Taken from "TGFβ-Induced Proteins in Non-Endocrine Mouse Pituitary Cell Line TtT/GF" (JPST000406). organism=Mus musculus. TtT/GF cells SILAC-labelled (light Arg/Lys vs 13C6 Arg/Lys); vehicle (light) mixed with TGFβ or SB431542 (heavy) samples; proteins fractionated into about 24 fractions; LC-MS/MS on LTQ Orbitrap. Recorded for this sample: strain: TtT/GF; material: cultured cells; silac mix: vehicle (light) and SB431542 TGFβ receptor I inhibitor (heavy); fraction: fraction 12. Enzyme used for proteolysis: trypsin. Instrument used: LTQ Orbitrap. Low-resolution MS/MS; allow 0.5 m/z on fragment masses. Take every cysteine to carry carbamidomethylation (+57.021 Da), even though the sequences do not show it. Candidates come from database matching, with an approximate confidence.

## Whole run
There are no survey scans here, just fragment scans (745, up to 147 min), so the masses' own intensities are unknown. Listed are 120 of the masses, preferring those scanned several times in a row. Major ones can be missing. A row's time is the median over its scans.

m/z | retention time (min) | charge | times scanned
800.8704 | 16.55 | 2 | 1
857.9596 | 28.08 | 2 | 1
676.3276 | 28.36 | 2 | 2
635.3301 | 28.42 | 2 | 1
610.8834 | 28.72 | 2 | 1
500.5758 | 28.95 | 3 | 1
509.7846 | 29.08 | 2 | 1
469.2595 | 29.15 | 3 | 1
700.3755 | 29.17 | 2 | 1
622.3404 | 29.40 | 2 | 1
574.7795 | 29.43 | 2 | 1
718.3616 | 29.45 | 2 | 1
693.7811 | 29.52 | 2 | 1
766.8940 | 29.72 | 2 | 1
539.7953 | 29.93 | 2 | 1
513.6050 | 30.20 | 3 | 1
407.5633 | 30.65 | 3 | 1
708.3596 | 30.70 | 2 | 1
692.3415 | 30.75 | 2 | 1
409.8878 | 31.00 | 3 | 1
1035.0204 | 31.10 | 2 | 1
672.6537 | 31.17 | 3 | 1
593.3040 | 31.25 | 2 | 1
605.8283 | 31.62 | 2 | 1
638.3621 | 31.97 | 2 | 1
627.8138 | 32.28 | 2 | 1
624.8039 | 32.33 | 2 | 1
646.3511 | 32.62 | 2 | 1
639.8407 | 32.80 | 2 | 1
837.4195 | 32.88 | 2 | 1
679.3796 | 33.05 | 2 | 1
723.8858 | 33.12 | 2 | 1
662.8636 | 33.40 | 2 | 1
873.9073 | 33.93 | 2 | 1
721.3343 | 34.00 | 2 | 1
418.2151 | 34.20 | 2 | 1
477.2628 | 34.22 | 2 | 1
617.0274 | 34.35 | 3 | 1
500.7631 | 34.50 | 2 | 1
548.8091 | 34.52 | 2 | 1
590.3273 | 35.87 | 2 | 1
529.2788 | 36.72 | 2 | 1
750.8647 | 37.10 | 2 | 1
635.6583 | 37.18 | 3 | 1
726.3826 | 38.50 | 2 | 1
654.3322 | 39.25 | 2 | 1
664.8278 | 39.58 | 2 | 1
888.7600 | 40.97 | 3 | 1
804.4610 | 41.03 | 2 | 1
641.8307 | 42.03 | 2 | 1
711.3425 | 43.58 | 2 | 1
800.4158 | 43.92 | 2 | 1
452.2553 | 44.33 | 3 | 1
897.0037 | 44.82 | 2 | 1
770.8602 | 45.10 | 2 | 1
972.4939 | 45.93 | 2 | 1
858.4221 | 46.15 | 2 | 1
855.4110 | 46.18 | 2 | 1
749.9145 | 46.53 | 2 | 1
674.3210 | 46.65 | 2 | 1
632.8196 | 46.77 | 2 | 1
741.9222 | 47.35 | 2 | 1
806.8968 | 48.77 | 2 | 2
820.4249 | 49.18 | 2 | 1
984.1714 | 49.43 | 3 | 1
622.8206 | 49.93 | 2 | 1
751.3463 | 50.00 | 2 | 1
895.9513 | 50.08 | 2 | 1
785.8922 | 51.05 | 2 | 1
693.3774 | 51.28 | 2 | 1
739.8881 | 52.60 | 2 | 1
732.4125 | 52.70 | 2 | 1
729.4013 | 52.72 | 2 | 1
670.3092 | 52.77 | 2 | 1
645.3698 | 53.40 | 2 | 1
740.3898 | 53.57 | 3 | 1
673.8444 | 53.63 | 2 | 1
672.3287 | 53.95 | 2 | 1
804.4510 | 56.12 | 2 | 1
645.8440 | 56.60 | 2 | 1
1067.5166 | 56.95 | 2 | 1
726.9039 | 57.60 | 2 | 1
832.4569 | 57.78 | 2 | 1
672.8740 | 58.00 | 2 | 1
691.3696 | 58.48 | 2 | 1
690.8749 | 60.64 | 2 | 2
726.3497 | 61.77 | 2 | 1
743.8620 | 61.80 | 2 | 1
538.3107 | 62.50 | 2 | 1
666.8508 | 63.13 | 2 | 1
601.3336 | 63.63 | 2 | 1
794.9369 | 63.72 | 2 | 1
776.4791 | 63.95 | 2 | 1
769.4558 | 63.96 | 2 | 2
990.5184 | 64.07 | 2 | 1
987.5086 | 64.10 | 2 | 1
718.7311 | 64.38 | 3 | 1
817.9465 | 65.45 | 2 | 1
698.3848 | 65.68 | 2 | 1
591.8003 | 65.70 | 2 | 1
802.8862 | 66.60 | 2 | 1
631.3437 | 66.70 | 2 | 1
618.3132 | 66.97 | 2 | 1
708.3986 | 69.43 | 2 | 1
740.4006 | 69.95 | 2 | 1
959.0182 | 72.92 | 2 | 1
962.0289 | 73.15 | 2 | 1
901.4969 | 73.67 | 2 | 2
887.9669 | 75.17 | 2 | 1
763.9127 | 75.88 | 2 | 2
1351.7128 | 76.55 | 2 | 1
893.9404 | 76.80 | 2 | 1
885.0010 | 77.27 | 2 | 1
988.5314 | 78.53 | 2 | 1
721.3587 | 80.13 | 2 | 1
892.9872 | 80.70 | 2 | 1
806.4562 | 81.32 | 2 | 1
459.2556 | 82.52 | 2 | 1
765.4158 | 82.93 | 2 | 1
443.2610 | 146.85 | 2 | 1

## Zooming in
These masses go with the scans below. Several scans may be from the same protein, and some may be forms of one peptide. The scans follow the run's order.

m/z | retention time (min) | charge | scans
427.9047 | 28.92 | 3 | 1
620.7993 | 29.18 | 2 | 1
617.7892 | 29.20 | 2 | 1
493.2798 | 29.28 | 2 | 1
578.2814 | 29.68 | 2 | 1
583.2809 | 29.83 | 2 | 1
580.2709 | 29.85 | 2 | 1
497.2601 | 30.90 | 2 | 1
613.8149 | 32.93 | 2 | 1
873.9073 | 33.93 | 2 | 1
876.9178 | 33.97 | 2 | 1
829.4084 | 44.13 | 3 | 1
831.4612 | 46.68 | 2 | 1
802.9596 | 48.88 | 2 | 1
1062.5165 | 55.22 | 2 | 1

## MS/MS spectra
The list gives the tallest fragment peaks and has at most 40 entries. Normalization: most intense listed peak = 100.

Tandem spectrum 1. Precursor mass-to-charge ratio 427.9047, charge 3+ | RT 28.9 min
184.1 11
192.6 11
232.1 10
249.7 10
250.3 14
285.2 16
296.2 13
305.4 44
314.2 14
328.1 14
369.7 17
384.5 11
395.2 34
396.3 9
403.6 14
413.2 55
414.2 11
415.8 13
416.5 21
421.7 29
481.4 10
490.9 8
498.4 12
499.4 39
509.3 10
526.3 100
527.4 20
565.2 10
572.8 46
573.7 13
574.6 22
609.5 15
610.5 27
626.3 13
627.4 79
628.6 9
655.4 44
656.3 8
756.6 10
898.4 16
Peak labels: 384.5 (y3 +K(+6.02)PK(+6.02)), 627.4 (y5 +QD), 314.2 (y5²⁺), 756.6 (y6 +E), 572.8 (y9²⁺ +FQL), 285.2 (b2 +HF), 413.2 (b3 +Q), 526.3 (b4 +L), 655.4 (b5 +E), 328.1 (b5²⁺), 898.4 (b7 +QD), 565.2 (b9²⁺ +K(+6.02)P), 305.4 (y5-H2O²⁺), 395.2 (b3-H2O), 509.3 (b4-NH3), 498.4 (a4), 250.3 (y2 or y4²⁺), 499.4 (y4 or y8²⁺), 414.2 (b3 iso1), 527.4 (b4 iso1), 628.6 (y5 iso1), 656.3 (b5 iso1)
Proposed sequence: HFQLEQDK(+6.02)PK(+6.02)
Reliability: confident
Protein: Fatty acid synthase (Fasn, P19096)

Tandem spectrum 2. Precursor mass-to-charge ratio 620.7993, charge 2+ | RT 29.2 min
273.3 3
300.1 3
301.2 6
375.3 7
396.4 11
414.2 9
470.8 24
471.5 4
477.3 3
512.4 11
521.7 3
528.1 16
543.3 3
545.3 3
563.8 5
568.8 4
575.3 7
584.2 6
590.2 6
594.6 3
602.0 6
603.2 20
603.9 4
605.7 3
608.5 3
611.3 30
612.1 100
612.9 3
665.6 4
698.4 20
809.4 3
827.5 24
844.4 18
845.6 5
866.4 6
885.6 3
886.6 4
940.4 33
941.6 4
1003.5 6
Peak labels: 375.3 (y3 +HGR(+6.02)), 512.4 (y4 +H), 698.4 (y6 +GE), 827.5 (y7 +E), 940.4 (y8 +L), 470.8 (y8²⁺), 563.8 (y9²⁺ +W), 301.2 (b2 +NW), 414.2 (b3 +L), 543.3 (b4 +E), 866.4 (b7 +GEH), 1003.5 (b8 +H), 809.4 (y7-H2O), 396.4 (b3-H2O), 273.3 (a2), 612.1 (precursor-H2O²⁺), 941.6 (y8 iso1)
Proposed sequence: NWLEGEHHGR(+6.02)
Reliability: confident
Protein: Vinexin (Sorbs3, Q9R1Z8)

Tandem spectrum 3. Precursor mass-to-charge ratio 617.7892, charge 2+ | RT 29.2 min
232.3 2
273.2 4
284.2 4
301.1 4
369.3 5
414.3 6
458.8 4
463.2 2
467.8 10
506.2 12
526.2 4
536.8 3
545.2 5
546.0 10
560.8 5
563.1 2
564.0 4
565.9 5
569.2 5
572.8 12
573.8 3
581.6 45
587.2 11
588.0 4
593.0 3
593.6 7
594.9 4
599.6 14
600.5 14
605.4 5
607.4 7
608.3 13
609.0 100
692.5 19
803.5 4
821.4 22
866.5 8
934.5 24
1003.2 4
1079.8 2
Relative to scan 2, this peptide measures about 6.02 Da lighter. The peaks in common include that scan's b2, b3 and b7. Moved by the same mass: scan 2's y3 to 369.3, y4 to 506.2, y6 to 692.5, y7 to 821.4, y8 to 934.5.
Peak labels: 232.3 (y2 +GR), 369.3 (y3 +H), 506.2 (y4 +H), 692.5 (y6 +GE), 821.4 (y7 +E), 934.5 (y8 +L), 467.8 (y8²⁺), 560.8 (y9²⁺ +W), 301.1 (b2 +NW), 414.3 (b3 +L), 866.5 (b7), 803.5 (y7-H2O), 284.2 (b2-NH3), 526.2 (b4-NH3), 273.2 (a2), 609.0 (precursor-H2O²⁺)
Proposed sequence: NWLEGEHHGR
Reliability: confident
Protein: Vinexin (Sorbs3, Q9R1Z8)

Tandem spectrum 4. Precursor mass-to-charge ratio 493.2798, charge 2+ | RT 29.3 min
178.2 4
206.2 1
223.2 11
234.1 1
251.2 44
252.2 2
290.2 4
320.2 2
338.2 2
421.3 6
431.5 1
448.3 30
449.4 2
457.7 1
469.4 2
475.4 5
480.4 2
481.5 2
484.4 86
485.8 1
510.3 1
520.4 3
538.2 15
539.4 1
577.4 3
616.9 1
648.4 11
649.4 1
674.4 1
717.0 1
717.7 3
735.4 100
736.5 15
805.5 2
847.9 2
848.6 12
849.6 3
Peak labels: 448.3 (y4), 577.4 (y5 +E), 648.4 (y6 +A), 735.4 (y7 +S), 848.6 (y8 +L), 251.2 (b2 +HL), 538.2 (b5 +SAE), 520.4 (b5-H2O), 223.2 (a2), 484.4 (precursor-H2O²⁺), 449.4 (y4 iso1), 539.4 (b5 iso1), 649.4 (y6 iso1), 736.5 (y7 iso1), 849.6 (y8 iso1)
Proposed sequence: HLSAEPGLR(+6.02)
Reliability: confident
Protein: Lipase maturation factor 2 (Lmf2, Q8C3X8)

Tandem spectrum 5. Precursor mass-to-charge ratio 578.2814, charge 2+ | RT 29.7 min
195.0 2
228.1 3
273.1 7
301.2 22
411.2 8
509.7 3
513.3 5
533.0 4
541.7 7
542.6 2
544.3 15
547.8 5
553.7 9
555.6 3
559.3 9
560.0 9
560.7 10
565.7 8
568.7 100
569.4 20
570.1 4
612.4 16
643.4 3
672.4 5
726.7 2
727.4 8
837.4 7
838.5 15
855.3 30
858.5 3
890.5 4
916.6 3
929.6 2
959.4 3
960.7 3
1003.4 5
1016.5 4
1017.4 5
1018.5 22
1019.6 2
Peak labels: 513.3 (y4), 612.4 (y5 +V), 727.4 (y6 +D), 855.3 (y7 +Q), 1018.5 (y8 +Y), 301.2 (b2 +HY), 544.3 (b4 +QD), 643.4 (b5 +V), 890.5 (b7 +SC), 1003.4 (b8 +L), 838.5 (y7-NH3), 411.2 (b3-H2O), 273.1 (a2), 569.4 (precursor-H2O²⁺), 1019.6 (y8 iso1)
Proposed sequence: HYQDVSCLK(+6.02)
Reliability: confident
Protein: WD repeat-containing protein 18 (Wdr18, Q4VBE8)

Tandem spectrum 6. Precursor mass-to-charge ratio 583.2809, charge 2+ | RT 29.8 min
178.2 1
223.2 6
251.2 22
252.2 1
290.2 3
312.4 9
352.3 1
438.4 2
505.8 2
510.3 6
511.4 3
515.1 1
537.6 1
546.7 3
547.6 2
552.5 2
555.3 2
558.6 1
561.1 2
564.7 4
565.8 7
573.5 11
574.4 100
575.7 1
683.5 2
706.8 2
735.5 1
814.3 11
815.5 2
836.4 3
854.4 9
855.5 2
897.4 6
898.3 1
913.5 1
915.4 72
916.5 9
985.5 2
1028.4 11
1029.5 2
Peak labels: 312.4 (y2 +MR(+6.02)), 555.3 (y4 +NE), 683.5 (y5 +Q), 814.3 (y6 +M), 915.4 (y7 +T), 1028.4 (y8 +L), 251.2 (b2 +HL), 854.4 (b7), 985.5 (b8 +M), 897.4 (y7-H2O), 836.4 (b7-H2O), 223.2 (a2), 574.4 (precursor-H2O²⁺), 815.5 (y6 iso1), 855.5 (b7 iso1), 898.3 (y7-H2O iso1), 916.5 (y7 iso1), 1029.5 (y8 iso1)
Proposed sequence: HLTMQNEMR(+6.02)
Reliability: confident
Protein: Plasminogen receptor (KT) (Plgrkt, Q9D3P8)

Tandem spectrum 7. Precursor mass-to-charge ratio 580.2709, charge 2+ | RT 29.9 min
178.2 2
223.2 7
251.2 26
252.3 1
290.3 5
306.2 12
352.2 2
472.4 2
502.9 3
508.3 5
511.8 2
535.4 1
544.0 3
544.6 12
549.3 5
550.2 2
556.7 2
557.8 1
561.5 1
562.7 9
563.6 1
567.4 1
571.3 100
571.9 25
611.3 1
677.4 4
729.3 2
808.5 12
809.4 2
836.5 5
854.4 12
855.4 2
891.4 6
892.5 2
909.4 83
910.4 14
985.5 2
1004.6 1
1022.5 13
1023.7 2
Compared with scan 6, this peptide measures about 6.02 Da lighter. Recurring here: that scan's b2, b7 and b8. Moved by the same mass: that scan's y2 to 306.2, y4 to 549.3, y5 to 677.4, y6 to 808.5, y7 to 909.4.
Peak labels: 306.2 (y2 +MR), 549.3 (y4 +NE), 677.4 (y5 +Q), 808.5 (y6 +M), 909.4 (y7 +T), 1022.5 (y8 +L), 251.2 (b2 +HL), 352.2 (b3 +T), 611.3 (b5 +MQ), 854.4 (b7 +NE), 985.5 (b8 +M), 891.4 (y7-H2O), 502.9 (y8-H2O²⁺), 836.5 (b7-H2O), 223.2 (a2), 571.3 (precursor-H2O²⁺), 550.2 (y4 iso1), 809.4 (y6 iso1), 855.4 (b7 iso1), 910.4 (y7 iso1), 1023.7 (y8 iso1)
Proposed sequence: HLTMQNEMR
Reliability: confident
Protein: Plasminogen receptor (KT) (Plgrkt, Q9D3P8)

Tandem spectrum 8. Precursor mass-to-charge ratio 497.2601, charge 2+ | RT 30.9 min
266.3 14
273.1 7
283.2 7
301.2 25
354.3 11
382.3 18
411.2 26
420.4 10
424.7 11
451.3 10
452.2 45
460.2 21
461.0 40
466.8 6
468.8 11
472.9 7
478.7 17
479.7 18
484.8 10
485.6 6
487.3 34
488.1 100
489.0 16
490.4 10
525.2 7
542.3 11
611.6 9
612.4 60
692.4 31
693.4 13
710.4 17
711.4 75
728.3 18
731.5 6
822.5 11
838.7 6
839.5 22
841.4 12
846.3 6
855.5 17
Peak labels: 266.3 (y2 +LK(+6.02)), 452.2 (y4 +GE), 612.4 (y5 +C), 711.4 (y6 +V), 839.5 (y7 +Q), 420.4 (y7²⁺), 468.8 (y8²⁺ +P), 283.2 (b3 +GPQ), 382.3 (b4 +V), 542.3 (b5 +C), 728.3 (b7 +GE), 841.4 (b8 +L), 525.2 (b5-NH3), 710.4 (b7-H2O), 354.3 (a4), 488.1 (precursor-H2O²⁺)
Proposed sequence: GPQVCGELK(+6.02)
Reliability: confident
Protein: AHNAK nucleoprotein (Ahnak, E9Q616)

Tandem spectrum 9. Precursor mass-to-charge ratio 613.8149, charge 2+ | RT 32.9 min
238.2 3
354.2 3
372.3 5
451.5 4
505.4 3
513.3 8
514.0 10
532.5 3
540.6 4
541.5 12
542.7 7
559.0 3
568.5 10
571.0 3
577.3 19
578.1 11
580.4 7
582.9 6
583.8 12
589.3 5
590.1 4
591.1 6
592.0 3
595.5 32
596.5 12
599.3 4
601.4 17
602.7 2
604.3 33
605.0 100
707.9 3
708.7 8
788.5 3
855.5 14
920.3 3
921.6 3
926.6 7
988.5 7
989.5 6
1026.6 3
Peak labels: 238.2 (y2 +GR(+6.02)), 580.4 (y5 +ENV), 855.5 (y7 +FQ), 926.6 (y8 +A), 372.3 (b5), 989.5 (b10), 354.2 (b5-H2O), 605.0 (precursor-H2O²⁺)
Proposed sequence: AASAAFQENVGR(+6.02)
Reliability: confident
Protein: Tubulin-specific chaperone D (Tbcd, Q8BYA0)

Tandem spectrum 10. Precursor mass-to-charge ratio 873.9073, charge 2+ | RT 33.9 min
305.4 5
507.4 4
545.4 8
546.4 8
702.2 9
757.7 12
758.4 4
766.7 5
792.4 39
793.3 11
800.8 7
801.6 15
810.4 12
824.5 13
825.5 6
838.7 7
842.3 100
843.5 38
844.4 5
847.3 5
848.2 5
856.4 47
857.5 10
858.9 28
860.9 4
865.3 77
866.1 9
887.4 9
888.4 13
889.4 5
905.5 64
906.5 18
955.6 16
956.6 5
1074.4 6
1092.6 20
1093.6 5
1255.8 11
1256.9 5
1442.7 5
Peak labels: 305.4 (y3 +ASK), 507.4 (y5 +SD), 842.3 (y8 +PTH), 955.6 (y9 +I), 1092.6 (y10 +H), 1255.8 (y11 +Y), 702.2 (y12²⁺ +F), 766.7 (y13²⁺ +E), 792.4 (b6), 905.5 (b7 +I), 1442.7 (b12), 824.5 (y8-H2O), 1074.4 (y10-H2O), 887.4 (b7-H2O), 888.4 (b7-NH3), 757.7 (b13²⁺ or y13-H2O²⁺), 865.3 (precursor-H2O²⁺), 793.3 (b6 iso1), 843.5 (y8 iso1), 889.4 (b7-NH3 iso1), 906.5 (b7 iso1), 956.6 (y9 iso1), 1093.6 (y10 iso1), 1256.9 (y11 iso1)
Proposed sequence: NTEFYHIPTHSDASK
Reliability: confident
Protein: PDZ and LIM domain protein 5 (Pdlim5, Q8CI51)

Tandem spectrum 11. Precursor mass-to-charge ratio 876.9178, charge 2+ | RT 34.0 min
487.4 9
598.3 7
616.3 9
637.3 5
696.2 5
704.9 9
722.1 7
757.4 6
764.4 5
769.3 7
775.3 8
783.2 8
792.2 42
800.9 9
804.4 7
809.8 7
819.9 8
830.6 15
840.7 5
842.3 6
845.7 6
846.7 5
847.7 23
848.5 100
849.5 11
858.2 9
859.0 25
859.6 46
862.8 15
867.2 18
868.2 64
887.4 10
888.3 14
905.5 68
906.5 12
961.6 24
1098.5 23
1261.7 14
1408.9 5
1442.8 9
Relative to scan 10, this peptide measures about 6.02 Da heavier. The peaks in common include that scan's b6, b7 and b12. Moved by the same mass, divided by the ion's charge: scan 10's y8 to 848.5, y9 to 961.6, y10 to 1098.5, y11 to 1261.7, y12²⁺ to 704.9.
Peak labels: 848.5 (y8), 961.6 (y9 +I), 1098.5 (y10 +H), 1261.7 (y11 +Y), 1408.9 (y12 +F), 704.9 (y12²⁺), 769.3 (y13²⁺ +E), 819.9 (y14²⁺ +T), 792.2 (b6), 905.5 (b7 +I), 1442.8 (b12), 722.1 (b12²⁺), 757.4 (b13²⁺ +A), 800.9 (b14²⁺ +S), 830.6 (y8-H2O), 637.3 (b5-H2O), 775.3 (b6-NH3), 887.4 (b7-H2O), 888.3 (b7-NH3), 764.4 (a6), 868.2 (precursor-H2O²⁺), 849.5 (y8 iso1), 906.5 (b7 iso1)
Proposed sequence: NTEFYHIPTHSDASK(+6.02)
Reliability: confident
Protein: PDZ and LIM domain protein 5 (Pdlim5, Q8CI51)

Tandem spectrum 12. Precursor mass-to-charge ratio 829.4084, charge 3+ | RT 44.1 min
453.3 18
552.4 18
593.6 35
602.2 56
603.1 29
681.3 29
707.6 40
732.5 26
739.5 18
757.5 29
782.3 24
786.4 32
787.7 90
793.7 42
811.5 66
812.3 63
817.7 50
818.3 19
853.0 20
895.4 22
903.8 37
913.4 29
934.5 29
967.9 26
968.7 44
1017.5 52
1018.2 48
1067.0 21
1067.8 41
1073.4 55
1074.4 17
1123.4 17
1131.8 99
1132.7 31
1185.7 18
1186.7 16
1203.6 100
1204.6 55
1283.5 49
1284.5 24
Peak labels: 934.5 (y9), 1203.6 (y12 +PTA), 602.2 (y12²⁺), 707.6 (y14²⁺ +PL), 787.7 (y15²⁺ +C), 853.0 (y16²⁺ +M), 903.8 (y17²⁺ +T), 967.9 (y18²⁺ +E), 1017.5 (y19²⁺ +V), 1067.0 (y20²⁺ +V), 552.4 (b5), 681.3 (b6 +E), 782.3 (b7 +T), 913.4 (b8 +M), 1073.4 (b9 +C), 1283.5 (b11 +PL), 895.4 (b8-H2O), 818.3 (b15-H2O²⁺), 732.5 (y7 or b13-H2O²⁺), 1131.8 (y21²⁺ or b21²⁺), 1074.4 (b9 iso1), 1204.6 (y12 iso1), 1284.5 (b11 iso1)
Proposed sequence: SHEVVETMCPLPTATTGNVHTAK(+6.02)
Reliability: confident
Protein: KN motif and ankyrin repeat domain-containing protein 2 (Kank2, Q8BX02)

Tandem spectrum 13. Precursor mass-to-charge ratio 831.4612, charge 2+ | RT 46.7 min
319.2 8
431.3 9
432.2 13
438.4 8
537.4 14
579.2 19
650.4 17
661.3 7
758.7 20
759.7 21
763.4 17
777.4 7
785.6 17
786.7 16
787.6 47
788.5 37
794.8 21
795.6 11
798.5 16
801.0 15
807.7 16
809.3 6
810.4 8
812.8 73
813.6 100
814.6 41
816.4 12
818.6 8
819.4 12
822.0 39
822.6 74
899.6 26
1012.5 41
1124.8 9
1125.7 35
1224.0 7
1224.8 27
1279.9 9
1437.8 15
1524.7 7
Peak labels: 798.5 (y7), 899.6 (y8 +T), 1012.5 (y9 +L), 1125.7 (y10 +I), 1224.8 (y11 +V), 1437.8 (y13 +NV), 1524.7 (y14 +S), 438.4 (b4), 537.4 (b5 +V), 650.4 (b6 +I), 763.4 (b7 +L), 1279.9 (b12), 822.6 (precursor-H2O²⁺)
Proposed sequence: HSNVVILTTSNITEK(+6.02)
Reliability: confident
Protein: Pachytene checkpoint protein 2 homolog (Trip13, Q3UA06)

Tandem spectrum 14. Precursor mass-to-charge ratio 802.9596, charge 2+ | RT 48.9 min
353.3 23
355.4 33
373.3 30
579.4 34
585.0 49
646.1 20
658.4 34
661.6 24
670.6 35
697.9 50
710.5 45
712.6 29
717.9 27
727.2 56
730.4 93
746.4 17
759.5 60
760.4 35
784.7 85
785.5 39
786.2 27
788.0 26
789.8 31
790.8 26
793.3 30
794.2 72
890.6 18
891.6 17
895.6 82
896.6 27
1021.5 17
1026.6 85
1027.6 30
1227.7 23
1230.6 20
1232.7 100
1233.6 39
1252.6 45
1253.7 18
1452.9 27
Peak labels: no assignments
Proposed sequence: not identified

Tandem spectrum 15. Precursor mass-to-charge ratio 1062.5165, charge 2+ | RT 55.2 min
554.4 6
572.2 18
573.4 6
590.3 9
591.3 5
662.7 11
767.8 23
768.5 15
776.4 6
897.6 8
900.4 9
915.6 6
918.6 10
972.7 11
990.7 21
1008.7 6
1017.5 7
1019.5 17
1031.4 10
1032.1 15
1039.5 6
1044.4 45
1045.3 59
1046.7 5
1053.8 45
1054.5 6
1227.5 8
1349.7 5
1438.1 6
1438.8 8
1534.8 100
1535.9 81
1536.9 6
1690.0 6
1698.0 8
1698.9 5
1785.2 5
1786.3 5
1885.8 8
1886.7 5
Peak labels: 662.7 (y6), 776.4 (y7 +N), 1227.5 (y10 +CYQ), 1534.8 (y13 +PPL), 767.8 (y13²⁺), 1698.0 (y14 +Y), 1885.8 (y16 +TS), 590.3 (b5), 897.6 (b8 +PPL), 972.7 (b17²⁺), 572.2 (b5-H2O), 1039.5 (b9-H2O), 1053.8 (precursor-H2O²⁺), 573.4 (b5-H2O iso1), 1535.9 (y13 iso1), 1698.9 (y14 iso1), 1886.7 (y16 iso1)
Proposed sequence: HTTSYPPLCYQNPEAALR(+6.02)
Reliability: confident
Protein: Liver carboxylesterase 1 (Ces1, Q8VCC2)

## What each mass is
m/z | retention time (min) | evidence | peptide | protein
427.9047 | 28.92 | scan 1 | HFQLEQDK(+6.02)PK(+6.02) | Fasn
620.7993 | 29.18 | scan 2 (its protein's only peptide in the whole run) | NWLEGEHHGR(+6.02) | Sorbs3 (rests on one peptide)
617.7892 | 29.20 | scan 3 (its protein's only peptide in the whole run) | NWLEGEHHGR | Sorbs3 (rests on one peptide)
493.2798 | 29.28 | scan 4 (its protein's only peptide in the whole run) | HLSAEPGLR(+6.02) | Lmf2 (rests on one peptide)
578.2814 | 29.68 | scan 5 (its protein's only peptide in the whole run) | HYQDVSCLK(+6.02) | Wdr18 (rests on one peptide)
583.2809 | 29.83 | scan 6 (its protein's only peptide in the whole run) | HLTMQNEMR(+6.02) | Plgrkt (rests on one peptide)
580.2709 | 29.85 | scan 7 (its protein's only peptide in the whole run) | HLTMQNEMR | Plgrkt (rests on one peptide)
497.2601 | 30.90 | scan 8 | GPQVCGELK(+6.02) | Ahnak
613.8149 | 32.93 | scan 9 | AASAAFQENVGR(+6.02) | Tbcd
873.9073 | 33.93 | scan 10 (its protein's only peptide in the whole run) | NTEFYHIPTHSDASK | Pdlim5 (rests on one peptide)
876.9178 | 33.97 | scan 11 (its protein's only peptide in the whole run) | NTEFYHIPTHSDASK(+6.02) | Pdlim5 (rests on one peptide)
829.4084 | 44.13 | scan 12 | SHEVVETMCPLPTATTGNVHTAK(+6.02) | Kank2
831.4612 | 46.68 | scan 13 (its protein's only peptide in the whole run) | HSNVVILTTSNITEK(+6.02) | Trip13 (rests on one peptide)
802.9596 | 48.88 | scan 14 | unknown | -
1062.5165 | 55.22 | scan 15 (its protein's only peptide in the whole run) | HTTSYPPLCYQNPEAALR(+6.02) | Ces1 (rests on one peptide)